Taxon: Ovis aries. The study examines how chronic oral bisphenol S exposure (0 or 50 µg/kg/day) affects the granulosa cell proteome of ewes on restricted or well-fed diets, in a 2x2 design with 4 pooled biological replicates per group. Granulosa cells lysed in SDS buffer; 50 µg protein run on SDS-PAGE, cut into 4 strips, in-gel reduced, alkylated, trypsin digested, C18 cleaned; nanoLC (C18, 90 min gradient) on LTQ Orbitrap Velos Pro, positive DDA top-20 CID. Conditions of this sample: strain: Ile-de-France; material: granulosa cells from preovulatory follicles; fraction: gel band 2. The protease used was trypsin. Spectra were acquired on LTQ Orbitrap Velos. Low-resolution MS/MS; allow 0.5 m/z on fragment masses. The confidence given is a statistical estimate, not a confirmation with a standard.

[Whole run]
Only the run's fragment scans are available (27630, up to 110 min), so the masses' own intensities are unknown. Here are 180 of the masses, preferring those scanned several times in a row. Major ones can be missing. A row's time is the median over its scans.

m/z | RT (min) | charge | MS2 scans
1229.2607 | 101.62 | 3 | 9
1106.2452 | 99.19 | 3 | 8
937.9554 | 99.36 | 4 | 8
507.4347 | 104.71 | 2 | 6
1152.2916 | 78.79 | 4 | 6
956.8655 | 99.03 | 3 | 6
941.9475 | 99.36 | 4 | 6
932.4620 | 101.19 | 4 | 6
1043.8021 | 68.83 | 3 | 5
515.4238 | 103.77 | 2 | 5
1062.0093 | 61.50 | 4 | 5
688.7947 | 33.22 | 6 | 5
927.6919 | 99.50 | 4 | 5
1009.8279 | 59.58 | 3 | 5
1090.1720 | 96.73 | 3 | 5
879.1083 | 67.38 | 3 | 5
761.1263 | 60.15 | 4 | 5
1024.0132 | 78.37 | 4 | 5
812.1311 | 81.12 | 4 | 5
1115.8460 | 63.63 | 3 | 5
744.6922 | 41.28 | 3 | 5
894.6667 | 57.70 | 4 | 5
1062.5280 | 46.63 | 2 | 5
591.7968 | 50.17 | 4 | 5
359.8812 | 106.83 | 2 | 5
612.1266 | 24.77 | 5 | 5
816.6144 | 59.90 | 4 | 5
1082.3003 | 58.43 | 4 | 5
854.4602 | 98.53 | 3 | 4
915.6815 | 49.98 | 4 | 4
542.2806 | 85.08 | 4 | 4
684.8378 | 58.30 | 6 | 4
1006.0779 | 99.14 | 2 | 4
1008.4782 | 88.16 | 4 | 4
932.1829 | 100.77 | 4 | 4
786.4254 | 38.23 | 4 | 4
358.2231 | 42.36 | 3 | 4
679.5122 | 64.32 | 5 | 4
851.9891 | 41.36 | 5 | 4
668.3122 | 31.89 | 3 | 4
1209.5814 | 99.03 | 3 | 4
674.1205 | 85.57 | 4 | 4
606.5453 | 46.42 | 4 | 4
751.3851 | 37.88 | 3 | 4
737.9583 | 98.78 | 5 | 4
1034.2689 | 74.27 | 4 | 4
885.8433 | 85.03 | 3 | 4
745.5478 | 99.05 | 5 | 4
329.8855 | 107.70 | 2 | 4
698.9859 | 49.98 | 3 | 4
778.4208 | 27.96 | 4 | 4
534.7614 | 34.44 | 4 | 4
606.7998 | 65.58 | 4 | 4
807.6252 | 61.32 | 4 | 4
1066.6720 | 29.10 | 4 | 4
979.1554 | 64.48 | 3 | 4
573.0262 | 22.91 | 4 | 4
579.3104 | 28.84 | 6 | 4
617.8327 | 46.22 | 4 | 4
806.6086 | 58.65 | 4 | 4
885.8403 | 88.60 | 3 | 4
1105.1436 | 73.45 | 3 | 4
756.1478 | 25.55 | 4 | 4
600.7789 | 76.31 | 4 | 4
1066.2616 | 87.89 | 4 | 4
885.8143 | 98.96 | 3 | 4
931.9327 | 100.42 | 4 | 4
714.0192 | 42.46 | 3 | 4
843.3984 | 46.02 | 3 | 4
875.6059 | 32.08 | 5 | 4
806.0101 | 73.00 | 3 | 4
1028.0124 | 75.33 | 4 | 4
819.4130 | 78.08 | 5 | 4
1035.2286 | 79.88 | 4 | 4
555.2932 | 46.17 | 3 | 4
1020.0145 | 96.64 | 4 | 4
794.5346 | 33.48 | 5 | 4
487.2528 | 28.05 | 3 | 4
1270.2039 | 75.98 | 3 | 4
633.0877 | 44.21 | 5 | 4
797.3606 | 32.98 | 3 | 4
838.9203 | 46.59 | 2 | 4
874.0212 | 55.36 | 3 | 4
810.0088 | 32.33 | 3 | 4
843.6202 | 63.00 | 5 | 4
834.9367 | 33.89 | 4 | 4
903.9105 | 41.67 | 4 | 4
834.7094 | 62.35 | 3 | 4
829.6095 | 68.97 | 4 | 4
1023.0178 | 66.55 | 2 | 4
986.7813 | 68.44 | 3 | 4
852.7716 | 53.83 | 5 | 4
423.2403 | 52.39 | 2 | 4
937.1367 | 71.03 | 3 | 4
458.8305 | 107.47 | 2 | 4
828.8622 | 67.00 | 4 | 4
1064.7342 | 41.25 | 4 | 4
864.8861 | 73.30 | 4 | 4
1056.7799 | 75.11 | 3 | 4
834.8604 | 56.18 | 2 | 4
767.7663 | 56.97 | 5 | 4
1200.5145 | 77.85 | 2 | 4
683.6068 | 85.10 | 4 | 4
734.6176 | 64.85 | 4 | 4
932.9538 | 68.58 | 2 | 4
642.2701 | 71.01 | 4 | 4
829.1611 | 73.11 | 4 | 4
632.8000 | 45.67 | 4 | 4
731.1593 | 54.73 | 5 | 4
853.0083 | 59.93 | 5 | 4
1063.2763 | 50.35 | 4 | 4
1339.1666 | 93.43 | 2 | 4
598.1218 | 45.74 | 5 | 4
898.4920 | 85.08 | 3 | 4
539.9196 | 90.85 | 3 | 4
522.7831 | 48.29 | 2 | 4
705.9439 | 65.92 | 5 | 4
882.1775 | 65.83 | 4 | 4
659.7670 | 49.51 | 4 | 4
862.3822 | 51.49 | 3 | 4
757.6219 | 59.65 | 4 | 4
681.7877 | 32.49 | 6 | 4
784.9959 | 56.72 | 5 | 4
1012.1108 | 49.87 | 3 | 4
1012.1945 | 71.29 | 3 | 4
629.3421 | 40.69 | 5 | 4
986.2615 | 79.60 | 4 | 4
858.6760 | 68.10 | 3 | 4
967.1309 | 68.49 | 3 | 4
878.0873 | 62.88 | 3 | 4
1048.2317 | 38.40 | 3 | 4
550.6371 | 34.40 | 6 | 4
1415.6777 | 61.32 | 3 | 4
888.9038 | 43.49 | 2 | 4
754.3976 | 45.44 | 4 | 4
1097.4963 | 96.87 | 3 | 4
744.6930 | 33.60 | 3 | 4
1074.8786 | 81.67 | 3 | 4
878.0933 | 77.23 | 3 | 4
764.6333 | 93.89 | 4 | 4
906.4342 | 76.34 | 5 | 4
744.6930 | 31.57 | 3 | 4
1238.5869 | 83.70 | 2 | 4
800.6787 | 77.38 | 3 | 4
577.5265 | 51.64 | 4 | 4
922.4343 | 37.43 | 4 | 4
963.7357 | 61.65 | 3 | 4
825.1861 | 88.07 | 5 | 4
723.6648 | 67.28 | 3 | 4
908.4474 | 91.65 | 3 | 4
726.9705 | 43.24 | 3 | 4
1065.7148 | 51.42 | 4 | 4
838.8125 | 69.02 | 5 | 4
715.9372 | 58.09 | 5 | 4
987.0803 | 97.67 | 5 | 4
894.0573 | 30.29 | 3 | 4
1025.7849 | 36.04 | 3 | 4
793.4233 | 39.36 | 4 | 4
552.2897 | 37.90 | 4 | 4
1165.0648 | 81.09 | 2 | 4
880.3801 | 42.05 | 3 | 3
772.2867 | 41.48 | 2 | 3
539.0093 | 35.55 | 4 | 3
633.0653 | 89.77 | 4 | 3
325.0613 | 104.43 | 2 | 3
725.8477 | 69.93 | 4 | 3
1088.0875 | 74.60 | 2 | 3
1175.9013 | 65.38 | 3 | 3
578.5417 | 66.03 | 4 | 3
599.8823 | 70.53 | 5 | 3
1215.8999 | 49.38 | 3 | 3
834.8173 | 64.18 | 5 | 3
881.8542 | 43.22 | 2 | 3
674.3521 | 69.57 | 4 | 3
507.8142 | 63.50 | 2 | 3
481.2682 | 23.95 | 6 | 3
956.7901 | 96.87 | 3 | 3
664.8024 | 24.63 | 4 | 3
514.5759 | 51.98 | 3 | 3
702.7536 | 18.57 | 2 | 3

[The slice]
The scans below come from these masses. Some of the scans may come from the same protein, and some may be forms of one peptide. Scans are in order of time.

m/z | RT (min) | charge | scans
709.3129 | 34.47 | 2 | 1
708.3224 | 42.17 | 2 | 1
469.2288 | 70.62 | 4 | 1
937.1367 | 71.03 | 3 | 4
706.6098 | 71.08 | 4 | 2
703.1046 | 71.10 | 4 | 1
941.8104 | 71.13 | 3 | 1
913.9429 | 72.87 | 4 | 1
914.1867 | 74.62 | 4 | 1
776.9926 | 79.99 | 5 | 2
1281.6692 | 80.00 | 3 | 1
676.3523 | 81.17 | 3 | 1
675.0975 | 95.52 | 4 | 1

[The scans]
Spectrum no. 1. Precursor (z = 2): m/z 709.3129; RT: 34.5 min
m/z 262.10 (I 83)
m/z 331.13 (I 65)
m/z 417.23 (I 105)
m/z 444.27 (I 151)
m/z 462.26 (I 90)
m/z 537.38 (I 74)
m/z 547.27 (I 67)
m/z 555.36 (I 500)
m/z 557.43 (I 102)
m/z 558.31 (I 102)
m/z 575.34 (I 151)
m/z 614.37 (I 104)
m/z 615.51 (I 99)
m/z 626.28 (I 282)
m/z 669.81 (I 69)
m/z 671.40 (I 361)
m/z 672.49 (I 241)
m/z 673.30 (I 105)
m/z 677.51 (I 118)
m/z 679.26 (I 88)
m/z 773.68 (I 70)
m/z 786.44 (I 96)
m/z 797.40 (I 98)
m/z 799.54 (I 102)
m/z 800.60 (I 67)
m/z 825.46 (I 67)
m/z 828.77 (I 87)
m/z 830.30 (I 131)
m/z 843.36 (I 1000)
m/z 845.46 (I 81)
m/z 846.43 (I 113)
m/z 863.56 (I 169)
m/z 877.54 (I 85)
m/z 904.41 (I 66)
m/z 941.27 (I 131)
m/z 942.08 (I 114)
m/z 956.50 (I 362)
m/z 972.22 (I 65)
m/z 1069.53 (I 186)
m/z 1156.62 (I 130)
Best match: M[Oxidation]NSLLGC[Carbamidomethyl]APSQHS
Confidence in the match: firm, 99%
Fragment annotation:
ion	m/z
y5	555.36
y6	626.28
y7	786.44
y8	843.36
y9	956.50
y10	1069.53
y11	1156.62
b2	262.10
b4	462.26
b5	575.34
b8	863.56
y5-H2O	537.38
y8-H2O	825.46
b3-H2O	331.13
b4-H2O	444.27
b5-H2O	557.43
b6-H2O	614.37
b8-H2O	845.46
b8-NH3	846.43
a5	547.27

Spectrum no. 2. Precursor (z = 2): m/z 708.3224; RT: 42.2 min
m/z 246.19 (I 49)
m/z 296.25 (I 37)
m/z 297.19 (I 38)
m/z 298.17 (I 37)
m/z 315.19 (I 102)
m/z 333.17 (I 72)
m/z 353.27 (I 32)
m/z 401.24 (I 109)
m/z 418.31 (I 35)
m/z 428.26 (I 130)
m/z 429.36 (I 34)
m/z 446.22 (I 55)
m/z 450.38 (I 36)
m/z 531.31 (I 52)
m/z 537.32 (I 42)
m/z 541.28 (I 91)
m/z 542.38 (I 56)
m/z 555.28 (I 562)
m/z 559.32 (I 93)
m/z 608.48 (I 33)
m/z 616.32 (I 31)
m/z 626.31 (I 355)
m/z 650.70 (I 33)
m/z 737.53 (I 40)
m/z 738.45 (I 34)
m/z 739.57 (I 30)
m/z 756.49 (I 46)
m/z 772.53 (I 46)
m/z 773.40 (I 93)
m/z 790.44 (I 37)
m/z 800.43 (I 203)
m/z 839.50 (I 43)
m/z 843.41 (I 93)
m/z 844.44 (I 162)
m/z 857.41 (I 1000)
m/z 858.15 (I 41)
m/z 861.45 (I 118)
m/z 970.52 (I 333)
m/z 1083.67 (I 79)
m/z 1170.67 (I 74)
Best match: MNSLLGC[Propionamide]APSQHS
Confidence in the match: good, 90%
Fragment annotation:
ion	m/z
y5	555.28
y6	626.31
y7	800.43
y8	857.41
y9	970.52
y10	1083.67
y11	1170.67
b2	246.19
b3	333.17
b4	446.22
b5	559.32
b6	616.32
b7	790.44
b8	861.45
y3-H2O	353.27
y5-H2O	537.32
y6-H2O	608.48
y8-H2O	839.50
b3-H2O	315.19
b4-H2O	428.26
b5-H2O	541.28
b7-H2O	772.53
b7-NH3	773.40
b8-H2O	843.41
b8-NH3	844.44
a4	418.31
a5	531.31

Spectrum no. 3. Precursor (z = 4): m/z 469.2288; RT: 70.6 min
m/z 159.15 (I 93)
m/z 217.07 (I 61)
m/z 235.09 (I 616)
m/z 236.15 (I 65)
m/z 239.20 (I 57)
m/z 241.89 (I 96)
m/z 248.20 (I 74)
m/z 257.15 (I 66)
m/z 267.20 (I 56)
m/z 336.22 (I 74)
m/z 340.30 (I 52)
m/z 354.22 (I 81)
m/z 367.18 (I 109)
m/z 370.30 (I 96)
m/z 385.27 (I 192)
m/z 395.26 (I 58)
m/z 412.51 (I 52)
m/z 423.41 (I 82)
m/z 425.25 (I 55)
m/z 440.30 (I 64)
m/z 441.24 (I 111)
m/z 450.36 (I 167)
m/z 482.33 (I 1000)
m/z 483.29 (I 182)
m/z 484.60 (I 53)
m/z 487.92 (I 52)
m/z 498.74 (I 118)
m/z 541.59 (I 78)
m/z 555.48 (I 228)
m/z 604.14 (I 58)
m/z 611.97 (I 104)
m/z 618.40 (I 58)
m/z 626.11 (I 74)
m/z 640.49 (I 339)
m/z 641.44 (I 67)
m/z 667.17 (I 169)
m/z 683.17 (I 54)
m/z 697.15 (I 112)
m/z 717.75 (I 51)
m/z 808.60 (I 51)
Best match: LGAQATWTELPWPHTK plus a calcium ion in place of two protons (+37.947 Da), site not determined
Confidence in the match: tentative, 40%
Fragment annotation:
ion	m/z
y2	248.20
y3	385.27
y4	482.33
y4 2+	241.89
y10 2+	667.17
b4	370.30
b5	441.24
b9 2+	498.74
b10 2+	555.48
b12 2+	697.15
y3-H2O	367.18
imm. W	159.15
y4 isotope	483.29

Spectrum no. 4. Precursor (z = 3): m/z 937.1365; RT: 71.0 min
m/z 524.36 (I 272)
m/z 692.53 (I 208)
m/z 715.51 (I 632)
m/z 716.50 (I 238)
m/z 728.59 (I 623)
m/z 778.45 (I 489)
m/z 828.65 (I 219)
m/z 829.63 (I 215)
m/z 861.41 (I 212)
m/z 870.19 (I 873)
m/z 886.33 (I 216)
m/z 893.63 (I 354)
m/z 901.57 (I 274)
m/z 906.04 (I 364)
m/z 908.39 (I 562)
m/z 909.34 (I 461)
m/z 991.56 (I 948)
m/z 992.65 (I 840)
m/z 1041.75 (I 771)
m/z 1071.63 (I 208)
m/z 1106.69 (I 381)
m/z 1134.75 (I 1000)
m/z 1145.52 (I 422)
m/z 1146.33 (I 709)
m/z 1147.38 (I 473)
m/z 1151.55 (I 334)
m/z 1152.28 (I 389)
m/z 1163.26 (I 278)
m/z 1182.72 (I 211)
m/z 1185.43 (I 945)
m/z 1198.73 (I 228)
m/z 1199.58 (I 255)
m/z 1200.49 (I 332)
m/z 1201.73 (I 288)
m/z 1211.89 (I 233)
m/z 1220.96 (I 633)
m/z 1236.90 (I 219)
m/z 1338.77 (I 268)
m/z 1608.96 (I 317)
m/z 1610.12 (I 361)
Best match: LGAQATWTELPWPHTKVDGALC[Carbamidomethyl]TEK
Confidence in the match: good, 90%
Fragment annotation:
ion	m/z
y7	778.45
y8	893.63
y15 2+	870.19
y18 2+	1041.75
y19 2+	1134.75
y20 2+	1185.43
y21 2+	1220.96
b10	1071.63
y21-H2O 2+	1211.89
b6-H2O	524.36
b7 or y13 2+	728.59
y15-H2O 2+ or y15-NH3 2+	861.41

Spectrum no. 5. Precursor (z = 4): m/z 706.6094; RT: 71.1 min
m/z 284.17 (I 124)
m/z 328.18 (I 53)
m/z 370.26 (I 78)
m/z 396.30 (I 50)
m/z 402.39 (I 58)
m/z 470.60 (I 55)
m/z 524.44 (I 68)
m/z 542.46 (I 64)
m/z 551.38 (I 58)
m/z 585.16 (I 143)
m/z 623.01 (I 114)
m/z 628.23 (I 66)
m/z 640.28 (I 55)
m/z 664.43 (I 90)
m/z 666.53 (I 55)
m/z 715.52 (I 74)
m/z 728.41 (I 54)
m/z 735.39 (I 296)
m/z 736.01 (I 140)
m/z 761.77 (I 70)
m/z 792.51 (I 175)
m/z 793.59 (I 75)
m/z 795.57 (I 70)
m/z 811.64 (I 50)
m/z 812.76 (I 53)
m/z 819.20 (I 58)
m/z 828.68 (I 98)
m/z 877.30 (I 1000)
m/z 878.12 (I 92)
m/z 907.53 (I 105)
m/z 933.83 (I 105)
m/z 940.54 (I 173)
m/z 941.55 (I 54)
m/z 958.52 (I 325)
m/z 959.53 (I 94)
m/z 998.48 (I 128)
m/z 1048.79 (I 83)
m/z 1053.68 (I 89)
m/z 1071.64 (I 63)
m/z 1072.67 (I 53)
Relative to scan 4, the neutral mass is about 14.02 Da heavier. The peaks in common include that scan's b10. Moved by the same mass, divided by the ion's charge: that scan's y7 to 792.51, y8 to 907.53, y15 2+ to 877.30, y18 2+ to 1048.79.
Best match: LGAQATWTELPWPHTKVDGALC[Carbamidomethyl]TE[Methyl]K
Confidence in the match: fair, 80%
Could also be: LGAQATWTELPWPHTKVDGALC[Carbamidomethyl]TEK[Methyl] (speculative, 5%)
Localization is not certain.
Fragment annotation (best match):
ion	m/z
y4	551.38
y5	664.43
y6	735.39
y7	792.51
y8	907.53
y14 2+	828.68
y15 2+	877.30
y16 2+	933.83
y16 3+	623.01
y17 2+	998.48
y18 2+	1048.79
b4	370.26
b6	542.46
b7	728.41
b9	958.52
b10	1071.64
b6-H2O	524.44
b9-H2O	940.54
b10-H2O	1053.68
y15 3+ or b11 2+	585.16
y7 isotope	793.59
b9 isotope	959.53
b10 isotope	1072.67

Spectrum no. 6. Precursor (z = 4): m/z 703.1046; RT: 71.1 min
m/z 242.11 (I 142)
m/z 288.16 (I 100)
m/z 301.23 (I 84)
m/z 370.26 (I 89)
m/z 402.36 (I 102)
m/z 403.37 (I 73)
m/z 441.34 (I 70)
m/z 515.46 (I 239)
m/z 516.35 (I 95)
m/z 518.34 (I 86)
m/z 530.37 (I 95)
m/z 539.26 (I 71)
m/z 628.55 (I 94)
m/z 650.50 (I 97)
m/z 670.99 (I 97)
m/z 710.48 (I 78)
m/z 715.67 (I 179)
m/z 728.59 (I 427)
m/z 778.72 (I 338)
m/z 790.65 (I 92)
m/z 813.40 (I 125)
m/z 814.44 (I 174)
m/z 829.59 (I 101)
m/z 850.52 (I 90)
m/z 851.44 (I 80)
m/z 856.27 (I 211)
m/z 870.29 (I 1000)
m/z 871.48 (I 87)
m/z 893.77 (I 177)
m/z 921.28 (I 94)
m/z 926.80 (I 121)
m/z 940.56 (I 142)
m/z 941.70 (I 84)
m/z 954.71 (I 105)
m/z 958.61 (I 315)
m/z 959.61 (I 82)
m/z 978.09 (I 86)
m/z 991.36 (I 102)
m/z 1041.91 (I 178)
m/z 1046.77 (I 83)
Same neutral mass as scan 4, in a different charge state and at about the same time. The peaks in common include that scan's y7, y15 2+ and y18 2+.
Best match: LGAQATWTELPWPHTKVDGALC[Carbamidomethyl]TEK
Confidence in the match: good, 90%
Fragment annotation:
ion	m/z
y5	650.50
y7	778.72
y15 2+	870.29
y16 2+	926.80
y17 2+	991.36
y18 2+	1041.91
y20 3+	790.65
y21 3+	814.44
b3	242.11
b4	370.26
b5	441.34
b8	829.59
b9	958.61
b7-H2O	710.48
b9-H2O	940.56
b7 or y13 2+	728.59
y8 or y24-H2O 3+	893.77
b9-H2O isotope	941.70
b9 isotope	959.61

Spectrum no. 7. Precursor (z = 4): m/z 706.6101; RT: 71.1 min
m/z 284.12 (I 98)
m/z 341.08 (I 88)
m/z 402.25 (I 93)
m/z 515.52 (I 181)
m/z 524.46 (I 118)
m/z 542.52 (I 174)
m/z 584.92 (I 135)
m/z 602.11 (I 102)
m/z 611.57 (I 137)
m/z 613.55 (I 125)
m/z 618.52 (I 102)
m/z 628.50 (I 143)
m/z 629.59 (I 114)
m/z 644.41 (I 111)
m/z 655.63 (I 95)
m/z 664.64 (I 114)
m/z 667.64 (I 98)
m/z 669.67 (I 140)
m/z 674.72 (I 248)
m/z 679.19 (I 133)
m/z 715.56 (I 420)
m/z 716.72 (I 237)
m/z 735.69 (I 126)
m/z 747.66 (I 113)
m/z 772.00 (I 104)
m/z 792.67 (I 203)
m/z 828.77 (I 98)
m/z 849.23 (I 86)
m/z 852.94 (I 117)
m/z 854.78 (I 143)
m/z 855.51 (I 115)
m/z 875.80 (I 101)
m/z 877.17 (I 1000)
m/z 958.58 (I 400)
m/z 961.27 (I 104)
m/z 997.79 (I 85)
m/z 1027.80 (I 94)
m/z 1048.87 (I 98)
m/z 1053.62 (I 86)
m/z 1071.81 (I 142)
Best match: LGAQATWTELPWPHTKVDGALC[Carbamidomethyl]TE[Methyl]K
Confidence in the match: speculative, 25%
Could also be: LGAQATWTELPWPHTKVD[Methyl]GALC[Carbamidomethyl]TEK (speculative, 5%); LGAQATWTELPWPHTK[Methyl]VDGALC[Carbamidomethyl]TEK (speculative, 5%)
Localization is not certain.
Fragment annotation (best match):
ion	m/z
y5	664.64
y7	792.67
y11 2+	618.52
y14 2+	828.77
y15 2+	877.17
y18 2+	1048.87
b6	542.52
b9	958.58
b10	1071.81
b6-H2O	524.46
y6 or y13 2+	735.69

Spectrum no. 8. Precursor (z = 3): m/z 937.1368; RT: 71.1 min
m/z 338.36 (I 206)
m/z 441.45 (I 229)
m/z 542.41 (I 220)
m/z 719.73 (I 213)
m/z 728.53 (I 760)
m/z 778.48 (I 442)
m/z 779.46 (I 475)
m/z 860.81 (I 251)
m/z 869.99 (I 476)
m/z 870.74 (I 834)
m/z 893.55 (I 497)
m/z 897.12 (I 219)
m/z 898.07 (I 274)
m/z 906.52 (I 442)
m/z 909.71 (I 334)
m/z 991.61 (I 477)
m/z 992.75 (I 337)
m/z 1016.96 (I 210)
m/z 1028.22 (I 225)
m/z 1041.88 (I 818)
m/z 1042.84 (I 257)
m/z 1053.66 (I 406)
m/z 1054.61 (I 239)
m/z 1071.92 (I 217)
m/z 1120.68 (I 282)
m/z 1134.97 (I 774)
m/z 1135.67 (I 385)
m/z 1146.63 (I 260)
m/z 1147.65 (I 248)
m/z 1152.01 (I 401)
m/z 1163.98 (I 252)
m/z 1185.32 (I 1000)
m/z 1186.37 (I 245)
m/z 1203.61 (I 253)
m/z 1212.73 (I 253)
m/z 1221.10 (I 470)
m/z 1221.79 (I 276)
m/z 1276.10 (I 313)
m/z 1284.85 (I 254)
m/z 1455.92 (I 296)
Same neutral mass as scan 6, at another charge and at about the same time. Shared peaks include scan 6's b5, y7, y15 2+ and y18 2+.
Best match: LGAQATWTELPWPHTKVDGALC[Carbamidomethyl]TEK
Confidence in the match: firm, 99%
Fragment annotation:
ion	m/z
y7	778.48
y8	893.55
y10	1120.68
y11	1221.79
y13	1455.92
y15 2+	869.99
y18 2+	1041.88
y19 2+	1134.97
y20 2+	1185.32
y21 2+	1221.10
y22 2+	1284.85
b5	441.45
b6	542.41
b16 2+	909.71
b18 2+	1016.96
y13-H2O 2+	719.73
b10-H2O	1053.66
b20-H2O 2+	1071.92
b7 or y13 2+	728.53
b10-H2O isotope	1054.61

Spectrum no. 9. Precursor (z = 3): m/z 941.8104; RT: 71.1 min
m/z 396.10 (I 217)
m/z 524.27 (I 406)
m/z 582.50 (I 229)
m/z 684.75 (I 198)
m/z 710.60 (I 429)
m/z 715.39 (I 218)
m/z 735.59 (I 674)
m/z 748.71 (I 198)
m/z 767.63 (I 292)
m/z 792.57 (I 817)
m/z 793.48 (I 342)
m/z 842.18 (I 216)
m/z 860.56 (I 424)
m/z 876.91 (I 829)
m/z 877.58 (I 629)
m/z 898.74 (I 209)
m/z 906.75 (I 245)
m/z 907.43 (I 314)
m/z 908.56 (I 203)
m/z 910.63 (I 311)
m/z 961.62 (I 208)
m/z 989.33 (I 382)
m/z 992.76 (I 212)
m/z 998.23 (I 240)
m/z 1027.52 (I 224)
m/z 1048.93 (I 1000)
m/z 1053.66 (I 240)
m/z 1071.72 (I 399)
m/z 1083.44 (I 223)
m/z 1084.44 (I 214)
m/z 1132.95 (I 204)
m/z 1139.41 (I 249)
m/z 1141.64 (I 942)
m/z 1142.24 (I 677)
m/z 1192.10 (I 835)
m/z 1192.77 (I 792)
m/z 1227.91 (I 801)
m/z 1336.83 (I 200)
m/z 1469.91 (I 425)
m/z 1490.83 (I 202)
Best match: LGAQATWTELPWPHTKVDGALC[Propionamide]TEK
Confidence in the match: speculative, 30%
Fragment annotation:
ion	m/z
y7	792.57
y8	907.43
y13	1469.91
y15 2+	876.91
y17 2+	998.23
y18 2+	1048.93
y19 2+	1141.64
y20 2+	1192.10
y21 2+	1227.91
b10	1071.72
y19-H2O 2+	1132.95
b10-H2O	1053.66
b12-H2O	1336.83
y6 or y13 2+	735.59
y7 isotope	793.48
y8 isotope	908.56

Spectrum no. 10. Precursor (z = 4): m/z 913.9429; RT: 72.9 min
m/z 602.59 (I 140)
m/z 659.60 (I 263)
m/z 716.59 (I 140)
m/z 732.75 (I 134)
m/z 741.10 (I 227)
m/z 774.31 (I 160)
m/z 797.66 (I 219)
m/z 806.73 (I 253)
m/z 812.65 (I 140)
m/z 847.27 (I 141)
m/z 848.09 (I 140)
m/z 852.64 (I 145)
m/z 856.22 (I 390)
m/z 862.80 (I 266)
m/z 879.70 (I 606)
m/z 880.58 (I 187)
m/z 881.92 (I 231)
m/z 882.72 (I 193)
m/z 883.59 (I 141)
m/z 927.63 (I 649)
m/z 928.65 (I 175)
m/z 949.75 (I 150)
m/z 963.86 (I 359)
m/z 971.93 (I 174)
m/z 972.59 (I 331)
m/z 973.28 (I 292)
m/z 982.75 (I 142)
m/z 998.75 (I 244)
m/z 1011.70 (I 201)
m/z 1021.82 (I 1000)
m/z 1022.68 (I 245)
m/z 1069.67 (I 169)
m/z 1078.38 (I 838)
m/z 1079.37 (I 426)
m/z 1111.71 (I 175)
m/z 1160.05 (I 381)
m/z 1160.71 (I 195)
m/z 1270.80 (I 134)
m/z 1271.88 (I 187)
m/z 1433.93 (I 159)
Best match: SLGPHSC[Carbamidomethyl]SANGPGLYLVQGPNLYC[Carbamidomethyl]YKDVEELSK
Confidence in the match: good, 90%
Fragment annotation:
ion	m/z
y10	1270.80
y14 2+	879.70
y16 2+	971.93
y17 2+	1021.82
y18 2+	1078.38
y19 2+	1160.05
y22 3+	862.80
b16 2+	806.73
b17 2+	856.22

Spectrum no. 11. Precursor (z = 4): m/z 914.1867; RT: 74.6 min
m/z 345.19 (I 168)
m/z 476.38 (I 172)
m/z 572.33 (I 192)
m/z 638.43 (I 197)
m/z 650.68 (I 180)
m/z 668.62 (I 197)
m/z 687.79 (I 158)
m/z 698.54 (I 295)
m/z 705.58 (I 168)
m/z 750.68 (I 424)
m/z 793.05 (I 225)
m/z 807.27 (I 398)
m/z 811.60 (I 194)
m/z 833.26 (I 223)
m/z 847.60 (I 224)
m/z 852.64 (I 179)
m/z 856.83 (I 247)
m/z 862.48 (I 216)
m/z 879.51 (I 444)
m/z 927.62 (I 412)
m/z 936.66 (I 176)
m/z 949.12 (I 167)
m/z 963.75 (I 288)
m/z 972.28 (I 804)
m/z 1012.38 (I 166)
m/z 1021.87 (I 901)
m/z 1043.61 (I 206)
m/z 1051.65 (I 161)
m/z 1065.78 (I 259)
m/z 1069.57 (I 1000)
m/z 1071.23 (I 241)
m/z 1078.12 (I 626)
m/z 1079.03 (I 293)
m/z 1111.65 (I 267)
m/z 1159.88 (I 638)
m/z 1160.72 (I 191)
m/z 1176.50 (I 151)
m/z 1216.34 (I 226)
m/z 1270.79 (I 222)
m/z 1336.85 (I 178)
Compared with scan 10, the neutral mass is about 0.98 Da heavier. Shared peaks include that scan's y10, y16 2+, y17 2+, y18 2+, y19 2+ and y22 3+.
Best match: SLGPHSC[Carbamidomethyl]SAN[Deamidated]GPGLYLVQGPNLYC[Carbamidomethyl]YKDVEELSK
Confidence in the match: fair, 80%
Fragment annotation:
ion	m/z
y4	476.38
y10	1270.79
y16 2+	972.28
y17 2+	1021.87
y18 2+	1078.12
y19 2+	1159.88
y20 2+	1216.34
y22 3+	862.48
b10	1012.38
b11	1069.57
b15 2+	750.68
b16 2+	807.27
b19 2+	949.12
b17-H2O 2+	847.60
y14 2+ or b9-H2O	879.51

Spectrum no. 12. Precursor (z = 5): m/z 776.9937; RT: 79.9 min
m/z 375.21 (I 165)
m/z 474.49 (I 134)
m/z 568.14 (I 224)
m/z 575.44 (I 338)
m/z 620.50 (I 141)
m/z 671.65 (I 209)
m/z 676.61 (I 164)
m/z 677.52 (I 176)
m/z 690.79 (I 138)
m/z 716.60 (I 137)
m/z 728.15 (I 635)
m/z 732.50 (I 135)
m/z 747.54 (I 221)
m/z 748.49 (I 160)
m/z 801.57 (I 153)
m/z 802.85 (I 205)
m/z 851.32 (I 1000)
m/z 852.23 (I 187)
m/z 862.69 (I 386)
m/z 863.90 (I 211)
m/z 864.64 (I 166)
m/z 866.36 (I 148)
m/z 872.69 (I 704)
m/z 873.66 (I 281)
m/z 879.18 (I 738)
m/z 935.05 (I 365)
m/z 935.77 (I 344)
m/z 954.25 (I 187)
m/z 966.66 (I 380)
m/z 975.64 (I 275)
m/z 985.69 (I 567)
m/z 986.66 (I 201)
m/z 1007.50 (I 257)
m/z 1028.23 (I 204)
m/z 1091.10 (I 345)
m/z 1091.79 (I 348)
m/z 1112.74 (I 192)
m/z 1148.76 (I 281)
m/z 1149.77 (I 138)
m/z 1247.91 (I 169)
Best match: KGSITSVQAIYVPADDLTDPAPATTFAHLDATTVLSR with a potassium ion in place of a proton (+37.956 Da); the site is not settled
Confidence in the match: tentative, 40%
Fragment annotation:
ion	m/z
y3	375.21
y4	474.49
y5	575.44
y6	676.61
y7	747.54
y8	862.69
y9	975.64
y10	1112.74
y13 2+	716.60
y16 2+	851.32
y18 2+	935.05
y25 3+	879.18
b8	801.57
b9	872.69
b10	985.69
b11	1148.76
b12	1247.91
b21 2+	1091.10
b9 isotope	873.66
b10 isotope	986.66
b11 isotope	1149.77

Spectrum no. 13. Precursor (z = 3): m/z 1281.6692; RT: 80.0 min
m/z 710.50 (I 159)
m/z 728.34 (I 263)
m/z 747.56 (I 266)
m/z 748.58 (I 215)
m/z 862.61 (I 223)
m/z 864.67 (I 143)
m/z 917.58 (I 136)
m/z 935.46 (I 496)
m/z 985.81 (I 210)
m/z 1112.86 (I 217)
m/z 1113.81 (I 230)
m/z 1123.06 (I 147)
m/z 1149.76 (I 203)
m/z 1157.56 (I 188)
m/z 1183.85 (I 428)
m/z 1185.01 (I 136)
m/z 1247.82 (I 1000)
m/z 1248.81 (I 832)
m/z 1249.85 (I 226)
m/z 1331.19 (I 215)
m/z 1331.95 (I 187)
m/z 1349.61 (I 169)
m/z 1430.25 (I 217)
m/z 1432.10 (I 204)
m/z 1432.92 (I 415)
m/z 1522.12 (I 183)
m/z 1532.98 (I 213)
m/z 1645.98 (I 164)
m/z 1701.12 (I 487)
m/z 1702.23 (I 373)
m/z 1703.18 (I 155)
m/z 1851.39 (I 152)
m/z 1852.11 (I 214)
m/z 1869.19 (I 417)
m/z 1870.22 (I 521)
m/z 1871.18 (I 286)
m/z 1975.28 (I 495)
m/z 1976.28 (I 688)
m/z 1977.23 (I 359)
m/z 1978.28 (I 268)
Best match: KGSITSVQAIYVPADDLTDPAPATTFAHLDATTVLSR
Confidence in the match: good, 90%
Fragment annotation:
ion	m/z
y7	747.56
y8	862.61
y10	1112.86
y11	1183.85
y13	1432.10
y14	1532.98
y16	1701.12
y18	1869.19
y18 2+	935.46
y22 2+	1157.56
y29 2+	1522.12
b10	985.81
b12	1247.82
b16	1645.98
b19	1975.28
y18-NH3	1852.11
y11 isotope	1185.01
b12 isotope	1248.81
y16 isotope	1702.23
y18 isotope	1870.22
b19 isotope	1976.28

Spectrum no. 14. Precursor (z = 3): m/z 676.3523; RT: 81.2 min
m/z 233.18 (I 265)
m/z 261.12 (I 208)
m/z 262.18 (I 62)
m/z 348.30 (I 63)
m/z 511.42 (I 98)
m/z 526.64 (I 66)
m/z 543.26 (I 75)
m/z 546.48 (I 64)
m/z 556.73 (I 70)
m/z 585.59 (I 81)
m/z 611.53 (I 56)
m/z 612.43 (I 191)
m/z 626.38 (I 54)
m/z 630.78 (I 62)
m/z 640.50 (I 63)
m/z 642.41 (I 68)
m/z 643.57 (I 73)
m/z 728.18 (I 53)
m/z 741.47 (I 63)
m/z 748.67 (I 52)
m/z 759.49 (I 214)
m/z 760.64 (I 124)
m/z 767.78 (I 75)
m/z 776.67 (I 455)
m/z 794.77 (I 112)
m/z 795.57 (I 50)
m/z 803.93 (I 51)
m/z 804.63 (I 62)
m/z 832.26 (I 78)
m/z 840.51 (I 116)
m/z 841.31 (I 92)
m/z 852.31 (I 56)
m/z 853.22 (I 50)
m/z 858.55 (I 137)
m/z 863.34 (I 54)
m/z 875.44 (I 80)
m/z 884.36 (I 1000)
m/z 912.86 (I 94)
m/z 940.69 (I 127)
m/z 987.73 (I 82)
Best match: unidentified

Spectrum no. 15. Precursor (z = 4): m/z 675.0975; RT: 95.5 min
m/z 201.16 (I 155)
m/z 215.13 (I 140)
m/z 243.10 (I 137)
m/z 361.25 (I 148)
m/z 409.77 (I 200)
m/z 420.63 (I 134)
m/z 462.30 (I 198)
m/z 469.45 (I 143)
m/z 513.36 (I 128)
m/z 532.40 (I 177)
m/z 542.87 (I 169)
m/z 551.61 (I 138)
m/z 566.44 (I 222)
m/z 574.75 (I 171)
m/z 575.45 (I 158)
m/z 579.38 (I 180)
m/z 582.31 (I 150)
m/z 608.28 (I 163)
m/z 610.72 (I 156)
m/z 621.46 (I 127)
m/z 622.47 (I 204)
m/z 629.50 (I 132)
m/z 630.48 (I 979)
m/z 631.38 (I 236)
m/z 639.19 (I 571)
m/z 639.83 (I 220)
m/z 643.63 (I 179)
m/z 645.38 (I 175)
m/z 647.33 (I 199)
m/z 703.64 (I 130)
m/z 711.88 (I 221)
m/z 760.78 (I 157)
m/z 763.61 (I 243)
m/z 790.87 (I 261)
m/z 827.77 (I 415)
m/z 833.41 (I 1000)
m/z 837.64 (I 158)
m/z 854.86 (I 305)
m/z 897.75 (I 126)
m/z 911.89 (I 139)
Best match: SLQDIIAILGMDELSEEDKLTVSR + a sodium ion in place of a proton (+21.982 Da) (site open)
Confidence in the match: good, 90%
Fragment annotation:
ion	m/z
y3	361.25
y4	462.30
y5	575.45
y11 2+	639.19
y12 3+	469.45
y15 2+	854.86
y16 2+	911.89
y16 3+	608.28
y22 3+	833.41
b2	201.16
b5	579.38
b7	763.61
b12 2+	647.33
y6 or y12 2+	703.64

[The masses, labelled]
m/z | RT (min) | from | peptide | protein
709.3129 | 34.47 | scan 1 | M[Oxidation]NSLLGC[Carbamidomethyl]APSQHS | HPX
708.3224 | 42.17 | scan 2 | MNSLLGC[Propionamide]APSQHS | HPX
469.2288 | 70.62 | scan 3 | LGAQATWTELPWPHTK plus a calcium ion in place of two protons (+37.947 Da), site not determined (only a guess) | HPX, if the peptide is right
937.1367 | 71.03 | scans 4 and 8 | LGAQATWTELPWPHTKVDGALC[Carbamidomethyl]TEK | HPX
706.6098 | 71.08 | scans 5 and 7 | LGAQATWTELPWPHTKVDGALC[Carbamidomethyl]TE[Methyl]K (site uncertain) | HPX
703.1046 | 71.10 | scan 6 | LGAQATWTELPWPHTKVDGALC[Carbamidomethyl]TEK | HPX
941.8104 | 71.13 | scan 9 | LGAQATWTELPWPHTKVDGALC[Propionamide]TEK (only a guess) | HPX, if the peptide is right
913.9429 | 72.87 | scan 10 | SLGPHSC[Carbamidomethyl]SANGPGLYLVQGPNLYC[Carbamidomethyl]YKDVEELSK | HPX
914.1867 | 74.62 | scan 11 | SLGPHSC[Carbamidomethyl]SAN[Deamidated]GPGLYLVQGPNLYC[Carbamidomethyl]YKDVEELSK (uncertain) | HPX, if the peptide is right
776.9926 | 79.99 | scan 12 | KGSITSVQAIYVPADDLTDPAPATTFAHLDATTVLSR with a potassium ion in place of a proton (+37.956 Da); the site is not settled (only a guess) | ATP synthase subunit beta (A0A836AL76), if the peptide is right
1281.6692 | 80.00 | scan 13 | KGSITSVQAIYVPADDLTDPAPATTFAHLDATTVLSR | ATP synthase subunit beta (A0A836AL76)
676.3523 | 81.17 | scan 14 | not assigned | -
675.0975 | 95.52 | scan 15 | SLQDIIAILGMDELSEEDKLTVSR, carrying a sodium ion in place of a proton (+21.982 Da) at an undetermined site | ATP synthase subunit beta (A0A836AL76)

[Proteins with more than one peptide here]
- Scans 1, 2, 4, 5, 6, 8 and 10: 3 peptides of Hemopexin (HPX, A0AC11BH07). These scans cover residues 380-437 and 447-459 of its 459 residues. Scans 3, 7, 9 and 11 may belong here too.
- Scans 13 and 15: 2 peptides of ATP synthase subunit beta (JEQ12_014590, A0A836AL76). These scans cover residues 364-400 and 446-469 of its 541 residues. Scan 12 may belong here too.